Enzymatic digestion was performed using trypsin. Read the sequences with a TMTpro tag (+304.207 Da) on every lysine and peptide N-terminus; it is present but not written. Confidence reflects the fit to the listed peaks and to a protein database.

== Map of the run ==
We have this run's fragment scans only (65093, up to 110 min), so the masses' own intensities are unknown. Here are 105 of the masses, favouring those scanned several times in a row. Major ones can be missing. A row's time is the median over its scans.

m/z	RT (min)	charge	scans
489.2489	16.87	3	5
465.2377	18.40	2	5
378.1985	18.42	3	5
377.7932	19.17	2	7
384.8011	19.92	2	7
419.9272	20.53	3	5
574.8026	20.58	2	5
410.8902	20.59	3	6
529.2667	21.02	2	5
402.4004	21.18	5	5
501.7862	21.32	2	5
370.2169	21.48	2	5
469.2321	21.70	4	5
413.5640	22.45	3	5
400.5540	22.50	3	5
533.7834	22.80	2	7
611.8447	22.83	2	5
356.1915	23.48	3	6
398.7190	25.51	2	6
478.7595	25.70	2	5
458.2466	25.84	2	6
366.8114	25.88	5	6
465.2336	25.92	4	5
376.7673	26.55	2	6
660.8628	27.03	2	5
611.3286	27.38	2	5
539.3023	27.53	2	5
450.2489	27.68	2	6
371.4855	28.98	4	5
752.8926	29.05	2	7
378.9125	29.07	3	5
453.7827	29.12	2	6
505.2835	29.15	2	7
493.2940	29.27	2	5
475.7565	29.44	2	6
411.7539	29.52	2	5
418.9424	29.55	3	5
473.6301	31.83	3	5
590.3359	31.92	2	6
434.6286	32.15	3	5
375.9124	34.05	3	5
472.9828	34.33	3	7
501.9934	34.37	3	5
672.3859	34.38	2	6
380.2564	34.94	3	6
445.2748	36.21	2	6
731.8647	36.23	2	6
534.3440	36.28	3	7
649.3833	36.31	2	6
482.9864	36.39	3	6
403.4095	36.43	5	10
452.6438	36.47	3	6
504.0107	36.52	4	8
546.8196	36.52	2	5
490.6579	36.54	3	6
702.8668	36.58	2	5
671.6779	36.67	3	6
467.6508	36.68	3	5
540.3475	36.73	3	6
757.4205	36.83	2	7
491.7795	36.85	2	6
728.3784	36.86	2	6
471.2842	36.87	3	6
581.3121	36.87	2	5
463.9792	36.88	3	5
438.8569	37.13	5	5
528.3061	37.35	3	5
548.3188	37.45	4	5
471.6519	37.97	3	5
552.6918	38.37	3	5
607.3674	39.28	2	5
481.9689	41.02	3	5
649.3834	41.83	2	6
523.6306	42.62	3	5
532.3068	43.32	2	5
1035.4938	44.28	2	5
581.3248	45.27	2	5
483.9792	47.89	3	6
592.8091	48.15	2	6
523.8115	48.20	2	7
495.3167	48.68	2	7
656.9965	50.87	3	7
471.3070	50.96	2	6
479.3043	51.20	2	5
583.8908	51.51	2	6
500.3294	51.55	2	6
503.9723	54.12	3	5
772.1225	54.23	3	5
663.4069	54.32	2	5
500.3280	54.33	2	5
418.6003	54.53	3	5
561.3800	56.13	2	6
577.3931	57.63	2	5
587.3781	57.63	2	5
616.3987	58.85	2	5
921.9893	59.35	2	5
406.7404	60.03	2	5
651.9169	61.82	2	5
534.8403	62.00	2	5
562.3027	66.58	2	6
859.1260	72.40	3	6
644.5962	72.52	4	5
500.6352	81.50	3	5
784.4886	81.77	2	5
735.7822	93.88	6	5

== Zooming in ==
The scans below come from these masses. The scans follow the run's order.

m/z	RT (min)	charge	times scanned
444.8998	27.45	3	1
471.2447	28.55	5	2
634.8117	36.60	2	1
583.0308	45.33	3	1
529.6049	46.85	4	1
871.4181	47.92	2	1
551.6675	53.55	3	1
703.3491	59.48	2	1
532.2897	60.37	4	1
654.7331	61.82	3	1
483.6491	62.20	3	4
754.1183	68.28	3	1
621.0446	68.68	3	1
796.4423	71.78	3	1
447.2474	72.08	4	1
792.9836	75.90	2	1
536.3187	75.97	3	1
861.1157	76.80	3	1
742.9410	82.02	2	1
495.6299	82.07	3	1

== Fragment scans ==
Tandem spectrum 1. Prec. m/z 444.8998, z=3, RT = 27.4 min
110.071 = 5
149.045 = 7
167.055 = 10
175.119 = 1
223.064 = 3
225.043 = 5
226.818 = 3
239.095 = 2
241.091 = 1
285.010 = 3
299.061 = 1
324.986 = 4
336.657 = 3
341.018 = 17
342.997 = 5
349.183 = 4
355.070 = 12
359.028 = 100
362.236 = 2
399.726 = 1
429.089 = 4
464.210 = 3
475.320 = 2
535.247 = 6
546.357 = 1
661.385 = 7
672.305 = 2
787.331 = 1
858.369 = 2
What each peak is:
m/z 175.119: y(1)
m/z 349.183: y(3)
m/z 464.210: y(4)
m/z 535.247: y(5)
m/z 672.305: y(6)
m/z 336.657: y(6)^2
m/z 787.331: y(7)
m/z 858.369: y(8)
m/z 362.236: b(1)
m/z 475.320: b(2)
m/z 546.357: b(3)
m/z 661.385: b(4)
m/z 399.726: b(5)^2
m/z 110.071: immonium H
Best hit: GLADHADSSR
Certainty: very high

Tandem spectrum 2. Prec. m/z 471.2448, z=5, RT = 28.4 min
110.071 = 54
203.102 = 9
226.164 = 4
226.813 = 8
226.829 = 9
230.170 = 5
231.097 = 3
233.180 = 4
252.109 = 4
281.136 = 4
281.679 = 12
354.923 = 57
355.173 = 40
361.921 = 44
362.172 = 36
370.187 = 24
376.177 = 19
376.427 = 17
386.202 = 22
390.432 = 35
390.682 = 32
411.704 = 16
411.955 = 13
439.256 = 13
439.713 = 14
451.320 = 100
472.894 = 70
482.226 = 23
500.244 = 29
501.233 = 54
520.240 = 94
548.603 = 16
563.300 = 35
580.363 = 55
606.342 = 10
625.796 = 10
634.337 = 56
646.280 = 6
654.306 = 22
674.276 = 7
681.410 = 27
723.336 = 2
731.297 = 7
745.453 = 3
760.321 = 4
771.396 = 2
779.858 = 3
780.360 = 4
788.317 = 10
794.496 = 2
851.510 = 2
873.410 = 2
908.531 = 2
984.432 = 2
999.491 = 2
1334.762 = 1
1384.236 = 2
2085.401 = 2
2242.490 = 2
What each peak is:
m/z 451.320: y(1)
m/z 226.164: y(1)^2
m/z 580.363: y(2)
m/z 681.410: y(3)
m/z 794.496: y(4)
m/z 851.510: y(5)
m/z 908.531: y(6)
m/z 563.300: b(2)
m/z 634.337: b(3)
m/z 771.396: b(4)
m/z 386.202: b(4)^2
m/z 500.244: b(8)^2
m/z 625.796: b(11)^2
m/z 654.306: b(12)^2
m/z 482.226: b(13)^3
m/z 501.233: b(14)^3
m/z 779.858: b(15)^2
m/z 520.240: b(15)^3
m/z 281.679: y(2)-H2O^2
m/z 606.342: a(3)
m/z 203.102: TE-CO internal
m/z 231.097: TE internal
m/z 252.109: HGG internal
m/z 110.071: immonium H
m/z 780.360: b(15)^2 13C
Best hit: EEAHGGGGHGGGHGGLTEK
Certainty: very high

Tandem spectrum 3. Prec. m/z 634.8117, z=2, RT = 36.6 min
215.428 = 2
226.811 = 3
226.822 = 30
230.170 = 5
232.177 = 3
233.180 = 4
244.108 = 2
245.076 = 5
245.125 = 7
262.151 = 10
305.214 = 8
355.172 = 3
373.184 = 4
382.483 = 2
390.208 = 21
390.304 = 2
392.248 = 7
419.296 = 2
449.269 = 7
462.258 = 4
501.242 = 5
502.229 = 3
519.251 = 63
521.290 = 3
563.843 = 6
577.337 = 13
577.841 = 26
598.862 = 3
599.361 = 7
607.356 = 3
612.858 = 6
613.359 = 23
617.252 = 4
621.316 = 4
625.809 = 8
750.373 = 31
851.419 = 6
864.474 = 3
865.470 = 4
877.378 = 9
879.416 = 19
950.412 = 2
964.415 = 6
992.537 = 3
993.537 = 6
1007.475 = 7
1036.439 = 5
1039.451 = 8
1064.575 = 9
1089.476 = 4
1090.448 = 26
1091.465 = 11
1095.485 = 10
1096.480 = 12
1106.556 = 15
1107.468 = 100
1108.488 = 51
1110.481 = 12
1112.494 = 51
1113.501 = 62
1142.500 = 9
What each peak is:
m/z 262.151: y(2)
m/z 390.208: y(3)
m/z 519.251: y(4)
m/z 877.378: y(7)
m/z 392.248: b(1)
m/z 449.269: b(2)
m/z 750.373: b(4)
m/z 879.416: b(5)
m/z 1007.475: b(6)
m/z 245.125: y(2)-NH3
m/z 373.184: y(3)-NH3
m/z 501.242: y(4)-H2O
m/z 502.229: y(4)-NH3
m/z 617.252: y(5)-NH3
m/z 607.356: a(3)
m/z 851.419: a(5)
m/z 625.809: precursor-H2O^2
m/z 305.214: cleaved tag
Best hit: SGWDEQSR
Certainty: very high

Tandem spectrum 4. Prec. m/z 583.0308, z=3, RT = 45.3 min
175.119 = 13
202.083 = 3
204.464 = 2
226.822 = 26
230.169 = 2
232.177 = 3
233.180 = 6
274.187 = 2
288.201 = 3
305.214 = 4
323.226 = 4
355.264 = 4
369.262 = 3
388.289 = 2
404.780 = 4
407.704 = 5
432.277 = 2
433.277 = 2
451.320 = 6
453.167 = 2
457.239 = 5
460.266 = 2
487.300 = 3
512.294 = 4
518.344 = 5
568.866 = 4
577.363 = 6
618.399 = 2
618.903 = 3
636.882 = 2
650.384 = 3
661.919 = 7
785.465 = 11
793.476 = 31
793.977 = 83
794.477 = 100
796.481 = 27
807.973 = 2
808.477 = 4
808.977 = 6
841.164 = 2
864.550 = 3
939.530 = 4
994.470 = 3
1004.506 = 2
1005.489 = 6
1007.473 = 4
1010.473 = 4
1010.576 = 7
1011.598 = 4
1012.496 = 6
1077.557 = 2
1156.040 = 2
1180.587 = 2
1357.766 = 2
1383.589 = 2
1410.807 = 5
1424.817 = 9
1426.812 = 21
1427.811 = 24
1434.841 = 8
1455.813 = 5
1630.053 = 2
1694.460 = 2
What each peak is:
m/z 175.119: y(1)
m/z 288.201: y(2)
m/z 512.294: y(4)
m/z 939.530: y(9)
m/z 1010.576: y(10)
m/z 369.262: b(1)^2
m/z 404.780: b(2)^2
m/z 518.344: b(5)^2
m/z 568.866: b(6)^2
m/z 618.399: b(7)^2
m/z 661.919: b(8)^2
m/z 577.363: precursor-NH3^3
m/z 305.214: cleaved tag
m/z 618.903: b(7)^2 13C
Best hit: KAGGLTVSHLR
Certainty: high

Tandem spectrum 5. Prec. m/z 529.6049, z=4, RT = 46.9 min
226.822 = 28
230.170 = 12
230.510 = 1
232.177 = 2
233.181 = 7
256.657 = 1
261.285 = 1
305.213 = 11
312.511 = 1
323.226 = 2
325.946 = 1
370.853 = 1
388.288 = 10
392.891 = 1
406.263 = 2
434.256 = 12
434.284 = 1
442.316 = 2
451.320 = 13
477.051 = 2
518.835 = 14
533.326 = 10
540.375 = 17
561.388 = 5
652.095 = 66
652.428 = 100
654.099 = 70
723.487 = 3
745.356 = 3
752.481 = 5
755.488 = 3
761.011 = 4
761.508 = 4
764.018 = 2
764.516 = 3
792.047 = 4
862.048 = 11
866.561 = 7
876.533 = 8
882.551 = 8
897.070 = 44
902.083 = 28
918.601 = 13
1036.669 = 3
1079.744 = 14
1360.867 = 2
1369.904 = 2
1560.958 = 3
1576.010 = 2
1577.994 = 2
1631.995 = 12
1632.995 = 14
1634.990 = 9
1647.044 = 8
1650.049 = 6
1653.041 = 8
What each peak is:
m/z 451.320: y(1)
m/z 442.316: y(2)^2
m/z 1079.744: y(4)
m/z 540.375: y(4)^2
m/z 792.047: y(6)^2
m/z 561.388: y(7)^3
m/z 434.256: b(1)
m/z 533.326: b(2)
m/z 1036.669: b(4)
m/z 518.835: b(4)^2
m/z 406.263: a(1)
m/z 305.213: cleaved tag
Best hit: EVAKPVKK
Certainty: very high

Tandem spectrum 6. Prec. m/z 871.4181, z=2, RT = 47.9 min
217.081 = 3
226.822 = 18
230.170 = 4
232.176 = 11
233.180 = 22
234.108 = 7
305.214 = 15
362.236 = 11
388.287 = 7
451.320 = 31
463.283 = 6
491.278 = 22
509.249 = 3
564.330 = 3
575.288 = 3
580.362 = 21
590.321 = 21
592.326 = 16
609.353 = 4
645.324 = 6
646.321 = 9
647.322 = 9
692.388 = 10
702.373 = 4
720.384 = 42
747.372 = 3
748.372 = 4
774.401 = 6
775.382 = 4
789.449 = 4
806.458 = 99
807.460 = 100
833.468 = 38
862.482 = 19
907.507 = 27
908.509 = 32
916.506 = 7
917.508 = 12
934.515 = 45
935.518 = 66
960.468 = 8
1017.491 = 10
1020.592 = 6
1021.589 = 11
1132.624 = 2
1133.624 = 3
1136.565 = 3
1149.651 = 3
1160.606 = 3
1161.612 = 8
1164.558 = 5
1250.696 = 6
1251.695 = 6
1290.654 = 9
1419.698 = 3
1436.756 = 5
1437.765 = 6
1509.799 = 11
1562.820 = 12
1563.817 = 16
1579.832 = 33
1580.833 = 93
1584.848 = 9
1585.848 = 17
What each peak is:
m/z 234.108: y(2)
m/z 590.321: b(3)
m/z 774.401: b(5)
m/z 960.468: b(7)
m/z 1017.491: b(8)
m/z 1164.558: b(9)
m/z 217.081: y(2)-NH3
m/z 1136.565: a(9)
m/z 305.214: cleaved tag
Best hit: NGNPSGEGFTSGVTN
Certainty: high

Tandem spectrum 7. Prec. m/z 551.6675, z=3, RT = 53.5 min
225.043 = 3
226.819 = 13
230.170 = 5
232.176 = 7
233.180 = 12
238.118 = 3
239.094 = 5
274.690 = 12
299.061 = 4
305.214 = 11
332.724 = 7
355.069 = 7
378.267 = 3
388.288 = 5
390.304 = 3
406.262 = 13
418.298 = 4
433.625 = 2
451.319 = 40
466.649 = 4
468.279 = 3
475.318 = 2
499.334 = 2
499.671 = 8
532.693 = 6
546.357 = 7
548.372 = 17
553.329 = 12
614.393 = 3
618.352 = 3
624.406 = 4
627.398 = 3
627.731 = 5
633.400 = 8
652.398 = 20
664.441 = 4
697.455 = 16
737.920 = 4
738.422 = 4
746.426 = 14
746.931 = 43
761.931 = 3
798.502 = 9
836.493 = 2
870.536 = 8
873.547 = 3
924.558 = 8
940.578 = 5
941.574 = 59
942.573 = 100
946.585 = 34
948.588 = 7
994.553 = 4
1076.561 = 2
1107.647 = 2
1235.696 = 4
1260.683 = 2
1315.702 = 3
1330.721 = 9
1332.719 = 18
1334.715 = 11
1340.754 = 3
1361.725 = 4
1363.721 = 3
What each peak is:
m/z 664.441: y(3)
m/z 332.724: y(3)^2
m/z 836.493: y(5)
m/z 994.553: y(7)
m/z 1107.647: y(8)
m/z 1235.696: y(10)
m/z 618.352: y(10)^2
m/z 418.298: b(1)
m/z 475.318: b(2)
m/z 546.357: b(3)
m/z 390.304: a(1)
m/z 305.214: cleaved tag
Best hit: LGALSAGDKGR
Certainty: high

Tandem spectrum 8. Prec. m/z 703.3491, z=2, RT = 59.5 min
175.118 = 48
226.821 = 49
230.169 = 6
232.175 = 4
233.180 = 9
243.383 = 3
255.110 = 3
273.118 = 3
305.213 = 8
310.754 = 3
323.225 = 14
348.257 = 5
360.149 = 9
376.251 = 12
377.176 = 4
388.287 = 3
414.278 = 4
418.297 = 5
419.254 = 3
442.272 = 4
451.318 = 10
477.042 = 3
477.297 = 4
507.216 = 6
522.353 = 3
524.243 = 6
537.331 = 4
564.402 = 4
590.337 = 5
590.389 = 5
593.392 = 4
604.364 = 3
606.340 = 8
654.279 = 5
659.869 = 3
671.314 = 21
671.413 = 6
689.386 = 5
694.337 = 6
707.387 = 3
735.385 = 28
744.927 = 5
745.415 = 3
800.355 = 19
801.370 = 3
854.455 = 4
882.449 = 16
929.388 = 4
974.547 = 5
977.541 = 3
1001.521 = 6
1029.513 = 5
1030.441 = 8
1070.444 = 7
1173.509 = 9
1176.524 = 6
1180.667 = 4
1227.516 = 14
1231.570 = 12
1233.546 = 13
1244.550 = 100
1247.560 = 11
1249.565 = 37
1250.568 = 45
What each peak is:
m/z 175.118: y(1)
m/z 377.176: y(3)
m/z 524.243: y(4)
m/z 671.314: y(5)
m/z 800.355: y(6)
m/z 929.388: y(7)
m/z 1030.441: y(8)
m/z 376.251: b(1)
m/z 477.297: b(2)
m/z 606.340: b(3)
m/z 735.385: b(4)
m/z 882.449: b(5)
m/z 1029.513: b(6)
m/z 1231.570: b(8)
m/z 273.118: y(2)-NH3
m/z 360.149: y(3)-NH3
m/z 507.216: y(4)-NH3
m/z 654.279: y(5)-NH3
m/z 348.257: a(1)
m/z 707.387: a(4)
m/z 854.455: a(5)
m/z 1001.521: a(6)
m/z 694.337: precursor-H2O^2
m/z 305.213: cleaved tag
Best hit: ATEEFFSDR
Certainty: very high

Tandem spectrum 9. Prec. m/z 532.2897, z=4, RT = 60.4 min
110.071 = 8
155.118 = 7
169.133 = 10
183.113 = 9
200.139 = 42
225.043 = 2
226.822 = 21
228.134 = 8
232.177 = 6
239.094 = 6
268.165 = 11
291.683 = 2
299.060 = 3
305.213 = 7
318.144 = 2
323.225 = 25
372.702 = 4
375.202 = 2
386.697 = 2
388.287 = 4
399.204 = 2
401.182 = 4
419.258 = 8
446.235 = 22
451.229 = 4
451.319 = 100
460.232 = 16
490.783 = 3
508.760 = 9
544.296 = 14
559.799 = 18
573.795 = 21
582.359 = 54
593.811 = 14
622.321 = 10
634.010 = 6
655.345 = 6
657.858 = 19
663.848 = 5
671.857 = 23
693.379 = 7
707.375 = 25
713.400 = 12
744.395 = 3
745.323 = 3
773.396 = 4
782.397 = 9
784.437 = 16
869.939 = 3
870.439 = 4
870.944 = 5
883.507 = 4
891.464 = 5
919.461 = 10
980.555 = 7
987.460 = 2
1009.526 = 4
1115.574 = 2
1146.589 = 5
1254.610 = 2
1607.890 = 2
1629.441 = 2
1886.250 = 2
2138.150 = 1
What each peak is:
m/z 451.319: y(1)
m/z 582.359: y(2)
m/z 291.683: y(2)^2
m/z 713.400: y(3)
m/z 784.437: y(4)
m/z 883.507: y(5)
m/z 980.555: y(6)
m/z 490.783: y(6)^2
m/z 419.258: b(1)
m/z 1009.526: b(6)
m/z 1146.589: b(7)
m/z 573.795: b(7)^2
m/z 622.321: b(8)^2
m/z 671.857: b(9)^2
m/z 707.375: b(10)^2
m/z 268.165: PVA internal
m/z 399.204: PVAM internal
m/z 110.071: immonium H
m/z 305.213: cleaved tag
Best hit: NIFQSDHPVAMMK
Certainty: very high

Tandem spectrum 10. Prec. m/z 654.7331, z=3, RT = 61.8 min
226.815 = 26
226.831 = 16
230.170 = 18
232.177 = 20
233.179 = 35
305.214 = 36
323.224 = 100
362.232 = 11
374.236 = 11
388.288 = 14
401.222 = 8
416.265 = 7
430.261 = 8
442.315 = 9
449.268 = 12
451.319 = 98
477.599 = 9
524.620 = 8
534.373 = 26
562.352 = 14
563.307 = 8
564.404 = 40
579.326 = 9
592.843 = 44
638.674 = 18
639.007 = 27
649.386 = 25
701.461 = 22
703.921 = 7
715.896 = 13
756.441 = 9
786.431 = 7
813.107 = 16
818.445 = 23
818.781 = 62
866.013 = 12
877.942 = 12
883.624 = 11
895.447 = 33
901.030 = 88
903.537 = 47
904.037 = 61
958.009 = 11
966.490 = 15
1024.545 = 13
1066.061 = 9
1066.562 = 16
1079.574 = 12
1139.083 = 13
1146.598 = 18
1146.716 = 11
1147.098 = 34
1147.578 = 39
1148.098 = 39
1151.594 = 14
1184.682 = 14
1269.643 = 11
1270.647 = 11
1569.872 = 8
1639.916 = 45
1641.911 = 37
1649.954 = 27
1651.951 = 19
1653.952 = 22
What each peak is:
m/z 451.319: y(1)
m/z 883.624: y(2)
m/z 442.315: y(2)^2
m/z 534.373: y(4)^2
m/z 362.232: b(1)
m/z 449.268: b(2)
m/z 562.352: b(3)
m/z 649.386: b(4)
m/z 895.447: b(6)
m/z 966.490: b(7)
m/z 1079.574: b(8)
m/z 756.441: b(9)^2
m/z 305.214: cleaved tag
Best hit: GSLSMDAIKK
Certainty: very high

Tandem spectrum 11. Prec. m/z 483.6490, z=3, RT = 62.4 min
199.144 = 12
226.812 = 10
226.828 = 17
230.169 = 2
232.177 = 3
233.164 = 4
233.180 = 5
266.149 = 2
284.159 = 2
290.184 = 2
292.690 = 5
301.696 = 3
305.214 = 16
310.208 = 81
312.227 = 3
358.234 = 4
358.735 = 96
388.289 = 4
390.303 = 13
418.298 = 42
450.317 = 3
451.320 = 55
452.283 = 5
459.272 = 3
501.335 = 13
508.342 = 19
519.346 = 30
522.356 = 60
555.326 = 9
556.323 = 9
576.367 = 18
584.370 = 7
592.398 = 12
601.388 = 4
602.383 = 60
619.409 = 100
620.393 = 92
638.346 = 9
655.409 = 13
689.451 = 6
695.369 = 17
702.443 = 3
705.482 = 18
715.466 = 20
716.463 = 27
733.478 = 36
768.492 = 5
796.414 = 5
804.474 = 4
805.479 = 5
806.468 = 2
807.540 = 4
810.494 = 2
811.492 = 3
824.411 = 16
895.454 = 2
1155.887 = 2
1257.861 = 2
What each peak is:
m/z 451.320: y(1)
m/z 522.356: y(2)
m/z 619.409: y(3)
m/z 310.208: y(3)^2
m/z 716.463: y(4)
m/z 358.735: y(4)^2
m/z 418.298: b(1)
m/z 519.346: b(2)
m/z 620.393: b(3)
m/z 733.478: b(4)
m/z 301.696: y(3)-NH3^2
m/z 501.335: b(2)-H2O
m/z 602.383: b(3)-H2O
m/z 715.466: b(4)-H2O
m/z 390.303: a(1)
m/z 592.398: a(3)
m/z 705.482: a(4)
m/z 266.149: PPA internal
m/z 305.214: cleaved tag
Best hit: ITTLPPAK
Certainty: very high

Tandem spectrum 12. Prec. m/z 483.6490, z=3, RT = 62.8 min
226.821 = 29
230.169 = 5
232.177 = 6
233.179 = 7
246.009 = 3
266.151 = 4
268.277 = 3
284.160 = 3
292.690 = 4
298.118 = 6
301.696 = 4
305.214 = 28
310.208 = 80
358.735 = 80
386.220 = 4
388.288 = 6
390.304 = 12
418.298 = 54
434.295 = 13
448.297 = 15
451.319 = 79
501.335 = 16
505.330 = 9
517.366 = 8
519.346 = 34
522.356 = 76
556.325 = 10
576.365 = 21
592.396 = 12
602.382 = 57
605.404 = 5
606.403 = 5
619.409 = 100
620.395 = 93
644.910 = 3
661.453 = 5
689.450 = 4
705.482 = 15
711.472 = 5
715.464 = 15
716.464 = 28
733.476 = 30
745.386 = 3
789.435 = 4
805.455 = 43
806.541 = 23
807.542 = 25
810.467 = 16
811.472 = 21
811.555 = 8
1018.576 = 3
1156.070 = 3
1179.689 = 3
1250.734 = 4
The same precursor as scan 11 and at about the same time. The peaks in common include scan 11's b(3), b(4), y(1), y(2), y(3), y(3)^2, y(4) and y(4)^2.
What each peak is:
m/z 451.319: y(1)
m/z 522.356: y(2)
m/z 619.409: y(3)
m/z 310.208: y(3)^2
m/z 716.464: y(4)
m/z 358.735: y(4)^2
m/z 418.298: b(1)
m/z 519.346: b(2)
m/z 620.395: b(3)
m/z 733.476: b(4)
m/z 434.295: y(1)-NH3
m/z 505.330: y(2)-NH3
m/z 301.696: y(3)-NH3^2
m/z 501.335: b(2)-H2O
m/z 602.382: b(3)-H2O
m/z 715.464: b(4)-H2O
m/z 390.304: a(1)
m/z 592.396: a(3)
m/z 705.482: a(4)
m/z 266.151: PPA internal
m/z 305.214: cleaved tag
Best hit: ITTLPPAK
Certainty: very high

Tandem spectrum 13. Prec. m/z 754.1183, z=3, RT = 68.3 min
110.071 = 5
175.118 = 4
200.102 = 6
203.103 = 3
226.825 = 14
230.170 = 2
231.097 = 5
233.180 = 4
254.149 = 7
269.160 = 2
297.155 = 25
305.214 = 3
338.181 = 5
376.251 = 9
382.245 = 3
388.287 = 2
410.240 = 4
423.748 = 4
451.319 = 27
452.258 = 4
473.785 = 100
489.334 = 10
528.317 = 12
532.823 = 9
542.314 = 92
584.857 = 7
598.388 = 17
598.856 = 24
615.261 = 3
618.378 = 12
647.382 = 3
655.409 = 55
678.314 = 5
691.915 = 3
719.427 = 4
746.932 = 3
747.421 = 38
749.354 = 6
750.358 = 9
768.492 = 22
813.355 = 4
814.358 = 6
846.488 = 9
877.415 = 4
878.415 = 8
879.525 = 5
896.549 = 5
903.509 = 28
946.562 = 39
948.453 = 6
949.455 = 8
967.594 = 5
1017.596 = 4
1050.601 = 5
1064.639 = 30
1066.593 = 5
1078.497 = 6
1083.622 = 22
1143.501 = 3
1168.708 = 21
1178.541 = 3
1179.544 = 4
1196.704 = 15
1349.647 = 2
What each peak is:
m/z 451.319: y(1)
m/z 598.388: y(2)
m/z 655.409: y(3)
m/z 768.492: y(4)
m/z 896.549: y(5)
m/z 967.594: y(6)
m/z 1064.639: y(7)
m/z 532.823: y(7)^2
m/z 946.562: b(6)
m/z 473.785: b(6)^2
m/z 1083.622: b(7)
m/z 542.314: b(7)^2
m/z 1196.704: b(8)
m/z 598.856: b(8)^2
m/z 647.382: b(9)^2
m/z 746.932: b(11)^2
m/z 879.525: y(5)-NH3
m/z 1066.593: b(7)-NH3
m/z 1168.708: a(8)
m/z 200.102: AQ internal
m/z 297.155: PAQ internal
m/z 410.240: IPAQ internal
m/z 110.071: immonium H
m/z 305.214: cleaved tag
Best hit: RGTVIDHIPAQIGFK
Certainty: very high
Probable co-eluting peptide: ALEEVGLTEAQAQEM(+15.99)YR/3 at m/z 753.38, with y(1) 175.118, y(2) 338.181, b(2) 489.334, b(3) 618.378, b(4) 747.421, y(6) 813.355, b(5) 846.488, b(6) 903.509

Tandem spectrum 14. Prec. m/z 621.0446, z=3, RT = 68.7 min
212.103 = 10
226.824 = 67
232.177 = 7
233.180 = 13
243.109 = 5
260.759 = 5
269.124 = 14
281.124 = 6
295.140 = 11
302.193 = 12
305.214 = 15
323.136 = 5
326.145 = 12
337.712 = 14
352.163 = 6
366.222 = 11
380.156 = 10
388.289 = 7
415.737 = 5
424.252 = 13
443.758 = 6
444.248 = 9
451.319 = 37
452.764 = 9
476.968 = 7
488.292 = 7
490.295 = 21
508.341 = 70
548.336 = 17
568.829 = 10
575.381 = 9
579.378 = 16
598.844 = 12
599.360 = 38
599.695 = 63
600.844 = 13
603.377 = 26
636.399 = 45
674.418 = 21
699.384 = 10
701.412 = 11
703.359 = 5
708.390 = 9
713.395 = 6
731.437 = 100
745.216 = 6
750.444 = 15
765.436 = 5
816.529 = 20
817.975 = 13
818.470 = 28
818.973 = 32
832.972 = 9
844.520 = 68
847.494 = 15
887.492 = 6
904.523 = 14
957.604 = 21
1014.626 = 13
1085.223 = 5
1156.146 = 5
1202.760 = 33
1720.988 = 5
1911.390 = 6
What each peak is:
m/z 451.319: y(1)
m/z 508.341: y(2)
m/z 579.378: y(3)
m/z 636.399: y(4)
m/z 750.444: y(5)
m/z 847.494: y(6)
m/z 424.252: y(6)^2
m/z 904.523: y(7)
m/z 452.764: y(7)^2
m/z 490.295: b(2)
m/z 603.377: b(3)
m/z 674.418: b(4)
m/z 731.437: b(5)
m/z 844.520: b(6)
m/z 957.604: b(7)
m/z 1014.626: b(8)
m/z 415.737: y(6)-NH3^2
m/z 887.492: y(7)-NH3
m/z 444.248: y(7)-NH3^2
m/z 575.381: a(3)
m/z 816.529: a(6)
m/z 212.103: PN internal
m/z 243.109: NGA internal
m/z 269.124: GPN internal
m/z 326.145: GPNG internal
m/z 305.214: cleaved tag
Best hit: GQLAGLIGPNGAGK
Certainty: very high

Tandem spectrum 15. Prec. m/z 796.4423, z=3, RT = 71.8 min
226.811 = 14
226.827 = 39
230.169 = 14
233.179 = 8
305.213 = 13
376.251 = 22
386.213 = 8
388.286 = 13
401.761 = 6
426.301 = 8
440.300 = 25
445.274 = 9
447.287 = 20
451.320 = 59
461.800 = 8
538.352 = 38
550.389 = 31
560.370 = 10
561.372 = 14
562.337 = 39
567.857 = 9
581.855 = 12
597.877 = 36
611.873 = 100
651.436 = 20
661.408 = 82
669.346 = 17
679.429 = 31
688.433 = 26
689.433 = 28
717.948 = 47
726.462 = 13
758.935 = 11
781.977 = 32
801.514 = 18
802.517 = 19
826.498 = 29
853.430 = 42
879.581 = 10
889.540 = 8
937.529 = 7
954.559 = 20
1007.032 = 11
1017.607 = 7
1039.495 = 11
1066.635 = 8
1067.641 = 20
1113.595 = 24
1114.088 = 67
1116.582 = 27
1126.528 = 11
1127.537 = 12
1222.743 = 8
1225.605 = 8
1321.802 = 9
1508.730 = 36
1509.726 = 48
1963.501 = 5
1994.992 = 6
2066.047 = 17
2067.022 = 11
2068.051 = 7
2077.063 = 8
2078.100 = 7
What each peak is:
m/z 386.213: y(4)
m/z 669.346: y(6)
m/z 853.430: y(8)
m/z 1039.495: y(9)
m/z 1126.528: y(10)
m/z 1225.605: y(11)
m/z 1508.730: y(14)
m/z 376.251: b(1)
m/z 447.287: b(2)
m/z 879.581: b(3)
m/z 440.300: b(3)^2
m/z 581.855: b(6)^2
m/z 758.935: b(9)-H2O^2
m/z 305.213: cleaved tag
m/z 1127.537: y(10) 13C
m/z 1509.726: y(14) 13C
Best hit: AAKPGEVSWPSPWGPGR
Certainty: very high

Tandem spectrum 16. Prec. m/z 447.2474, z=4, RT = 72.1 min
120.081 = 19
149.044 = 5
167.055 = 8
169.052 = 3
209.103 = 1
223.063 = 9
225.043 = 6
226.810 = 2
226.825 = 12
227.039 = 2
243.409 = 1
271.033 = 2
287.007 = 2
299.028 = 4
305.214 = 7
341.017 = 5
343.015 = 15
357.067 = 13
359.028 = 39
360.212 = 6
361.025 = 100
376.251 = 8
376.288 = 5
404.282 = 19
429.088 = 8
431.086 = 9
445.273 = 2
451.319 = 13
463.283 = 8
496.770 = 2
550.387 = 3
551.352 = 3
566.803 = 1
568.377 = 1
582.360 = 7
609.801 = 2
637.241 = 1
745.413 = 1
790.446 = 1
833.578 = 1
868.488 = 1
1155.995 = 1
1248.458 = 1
What each peak is:
m/z 451.319: y(1)
m/z 582.360: y(2)
m/z 360.212: y(3)^2
m/z 496.770: y(6)^2
m/z 404.282: b(1)
m/z 551.352: b(2)
m/z 609.801: y(8)-NH3^2
m/z 376.288: a(1)
m/z 120.081: immonium F
m/z 305.214: cleaved tag
Best hit: VFQDAMAHMK
Certainty: very high

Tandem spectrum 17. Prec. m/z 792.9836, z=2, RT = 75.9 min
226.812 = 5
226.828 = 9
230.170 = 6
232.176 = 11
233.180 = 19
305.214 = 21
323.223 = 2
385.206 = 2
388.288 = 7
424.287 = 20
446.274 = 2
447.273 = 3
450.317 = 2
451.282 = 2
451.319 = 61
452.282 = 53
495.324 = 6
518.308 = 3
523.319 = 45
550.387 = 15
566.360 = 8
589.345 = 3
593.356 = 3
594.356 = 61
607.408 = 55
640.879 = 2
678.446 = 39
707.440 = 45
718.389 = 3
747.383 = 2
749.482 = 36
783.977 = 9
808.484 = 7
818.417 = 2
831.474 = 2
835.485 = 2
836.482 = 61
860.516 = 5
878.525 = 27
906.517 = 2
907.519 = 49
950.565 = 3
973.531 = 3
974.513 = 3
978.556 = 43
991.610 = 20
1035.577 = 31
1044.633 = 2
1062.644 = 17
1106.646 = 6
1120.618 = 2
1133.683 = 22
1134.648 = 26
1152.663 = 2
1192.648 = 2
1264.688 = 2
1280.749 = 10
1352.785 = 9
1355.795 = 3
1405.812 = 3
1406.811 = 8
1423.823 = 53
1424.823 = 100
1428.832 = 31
What each peak is:
m/z 451.319: y(1)
m/z 550.387: y(2)
m/z 607.408: y(3)
m/z 678.446: y(4)
m/z 749.482: y(5)
m/z 878.525: y(6)
m/z 991.610: y(7)
m/z 1062.644: y(8)
m/z 1133.683: y(9)
m/z 452.282: b(1)
m/z 523.319: b(2)
m/z 594.356: b(3)
m/z 707.440: b(4)
m/z 836.482: b(5)
m/z 907.519: b(6)
m/z 978.556: b(7)
m/z 1035.577: b(8)
m/z 1134.648: b(9)
m/z 860.516: y(6)-H2O
m/z 1044.633: y(8)-H2O
m/z 424.287: a(1)
m/z 495.324: a(2)
m/z 566.360: a(3)
m/z 808.484: a(5)
m/z 950.565: a(7)
m/z 1106.646: a(9)
m/z 783.977: precursor-H2O^2
m/z 385.206: AALE internal
m/z 305.214: cleaved tag
Best hit: FAALEAAGVK
Certainty: very high

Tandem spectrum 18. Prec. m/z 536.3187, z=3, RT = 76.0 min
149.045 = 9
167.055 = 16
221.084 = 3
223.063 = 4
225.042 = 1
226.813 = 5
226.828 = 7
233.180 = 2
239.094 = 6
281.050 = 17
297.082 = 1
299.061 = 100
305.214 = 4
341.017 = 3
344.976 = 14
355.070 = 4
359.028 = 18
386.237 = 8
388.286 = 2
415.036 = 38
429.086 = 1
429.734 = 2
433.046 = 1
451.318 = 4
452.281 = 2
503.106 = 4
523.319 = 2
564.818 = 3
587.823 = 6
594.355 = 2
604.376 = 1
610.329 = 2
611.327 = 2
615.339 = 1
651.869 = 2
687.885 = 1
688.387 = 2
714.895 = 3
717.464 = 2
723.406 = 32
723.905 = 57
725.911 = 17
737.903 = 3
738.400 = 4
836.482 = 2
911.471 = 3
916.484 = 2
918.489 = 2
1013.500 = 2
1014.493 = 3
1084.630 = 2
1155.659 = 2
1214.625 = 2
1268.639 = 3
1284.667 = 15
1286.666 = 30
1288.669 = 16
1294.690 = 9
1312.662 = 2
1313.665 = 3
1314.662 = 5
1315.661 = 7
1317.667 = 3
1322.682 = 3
What each peak is: no assignments
Best hit: none found

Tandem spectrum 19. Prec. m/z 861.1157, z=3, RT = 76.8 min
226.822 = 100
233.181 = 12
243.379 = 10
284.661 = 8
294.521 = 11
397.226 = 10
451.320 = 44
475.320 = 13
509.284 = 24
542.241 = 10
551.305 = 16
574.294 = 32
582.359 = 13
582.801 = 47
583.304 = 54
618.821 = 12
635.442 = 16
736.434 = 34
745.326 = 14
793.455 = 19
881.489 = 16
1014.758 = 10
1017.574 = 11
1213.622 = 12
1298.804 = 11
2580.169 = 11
What each peak is:
m/z 451.320: y(1)
m/z 582.359: y(2)
m/z 736.434: y(4)
m/z 793.455: y(5)
m/z 475.320: b(2)
Best hit: GISNLNNM(+15.99)AMFSVSGPGMK as its M+2 isotope
Certainty: high

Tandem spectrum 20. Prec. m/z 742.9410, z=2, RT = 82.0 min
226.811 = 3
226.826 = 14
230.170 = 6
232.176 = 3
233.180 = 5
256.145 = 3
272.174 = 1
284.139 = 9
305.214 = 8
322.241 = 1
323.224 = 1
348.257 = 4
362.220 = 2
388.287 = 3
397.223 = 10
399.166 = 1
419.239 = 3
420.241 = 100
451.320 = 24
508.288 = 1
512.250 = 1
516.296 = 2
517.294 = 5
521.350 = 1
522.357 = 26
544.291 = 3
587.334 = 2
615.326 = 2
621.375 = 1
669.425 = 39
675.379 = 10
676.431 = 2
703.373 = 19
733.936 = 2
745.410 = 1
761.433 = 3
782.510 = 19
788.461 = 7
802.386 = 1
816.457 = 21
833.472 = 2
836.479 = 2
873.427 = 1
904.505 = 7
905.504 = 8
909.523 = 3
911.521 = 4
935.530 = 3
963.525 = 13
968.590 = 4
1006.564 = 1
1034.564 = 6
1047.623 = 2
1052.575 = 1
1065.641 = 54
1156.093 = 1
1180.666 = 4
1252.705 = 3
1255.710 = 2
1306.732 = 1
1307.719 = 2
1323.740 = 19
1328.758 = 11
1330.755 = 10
What each peak is:
m/z 451.320: y(1)
m/z 522.357: y(2)
m/z 669.425: y(3)
m/z 782.510: y(4)
m/z 968.590: y(5)
m/z 1065.641: y(6)
m/z 420.241: b(1)
m/z 517.294: b(2)
m/z 703.373: b(3)
m/z 816.457: b(4)
m/z 963.525: b(5)
m/z 1034.564: b(6)
m/z 675.379: a(3)
m/z 788.461: a(4)
m/z 935.530: a(5)
m/z 1006.564: a(6)
m/z 733.936: precursor-H2O^2
m/z 256.145: PW-CO internal
m/z 284.139: PW internal
m/z 397.223: PWL internal
m/z 544.291: PWLF internal
m/z 615.326: PWLFA internal
m/z 305.214: cleaved tag
Best hit: DPWLFAK
Certainty: very high

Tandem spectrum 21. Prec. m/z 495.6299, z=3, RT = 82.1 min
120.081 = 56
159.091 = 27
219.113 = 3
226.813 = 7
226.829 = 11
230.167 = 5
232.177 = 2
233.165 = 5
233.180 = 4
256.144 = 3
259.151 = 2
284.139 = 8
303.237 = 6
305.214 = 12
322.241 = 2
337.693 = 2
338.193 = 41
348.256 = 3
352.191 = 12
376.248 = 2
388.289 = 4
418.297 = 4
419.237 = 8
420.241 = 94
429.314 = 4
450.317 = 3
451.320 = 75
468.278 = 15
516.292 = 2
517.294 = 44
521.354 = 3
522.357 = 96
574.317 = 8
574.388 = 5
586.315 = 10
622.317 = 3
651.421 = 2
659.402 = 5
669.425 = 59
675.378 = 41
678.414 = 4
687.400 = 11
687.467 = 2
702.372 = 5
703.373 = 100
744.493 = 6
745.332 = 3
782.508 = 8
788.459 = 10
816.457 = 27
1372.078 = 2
Same neutral mass as scan 20, in a different charge state and at about the same time. The peaks in common include scan 20's b(1), b(2), b(3), b(4), y(1), y(2), y(3) and y(4).
What each peak is:
m/z 451.320: y(1)
m/z 522.357: y(2)
m/z 669.425: y(3)
m/z 782.508: y(4)
m/z 420.241: b(1)
m/z 517.294: b(2)
m/z 703.373: b(3)
m/z 816.457: b(4)
m/z 675.378: a(3)
m/z 788.459: a(4)
m/z 219.113: FA internal
m/z 256.144: PW-CO internal
m/z 284.139: PW internal
m/z 120.081: immonium F
m/z 159.091: immonium W
m/z 305.214: cleaved tag
Best hit: DPWLFAK
Certainty: very high

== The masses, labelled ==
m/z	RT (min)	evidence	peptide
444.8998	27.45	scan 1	GLADHADSSR
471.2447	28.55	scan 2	EEAHGGGGHGGGHGGLTEK
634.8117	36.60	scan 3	SGWDEQSR
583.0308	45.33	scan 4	KAGGLTVSHLR
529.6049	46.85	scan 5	EVAKPVKK
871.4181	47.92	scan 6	NGNPSGEGFTSGVTN
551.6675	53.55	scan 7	LGALSAGDKGR
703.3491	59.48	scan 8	ATEEFFSDR
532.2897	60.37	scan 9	NIFQSDHPVAMMK
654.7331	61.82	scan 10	GSLSMDAIKK
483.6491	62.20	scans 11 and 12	ITTLPPAK
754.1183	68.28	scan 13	RGTVIDHIPAQIGFK
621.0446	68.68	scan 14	GQLAGLIGPNGAGK
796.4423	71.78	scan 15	AAKPGEVSWPSPWGPGR
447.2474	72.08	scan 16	VFQDAMAHMK
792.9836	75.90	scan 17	FAALEAAGVK
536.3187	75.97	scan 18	no label
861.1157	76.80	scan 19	GISNLNNM(+15.99)AMFSVSGPGMK as its M+2 isotope
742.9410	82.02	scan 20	DPWLFAK
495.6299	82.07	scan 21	DPWLFAK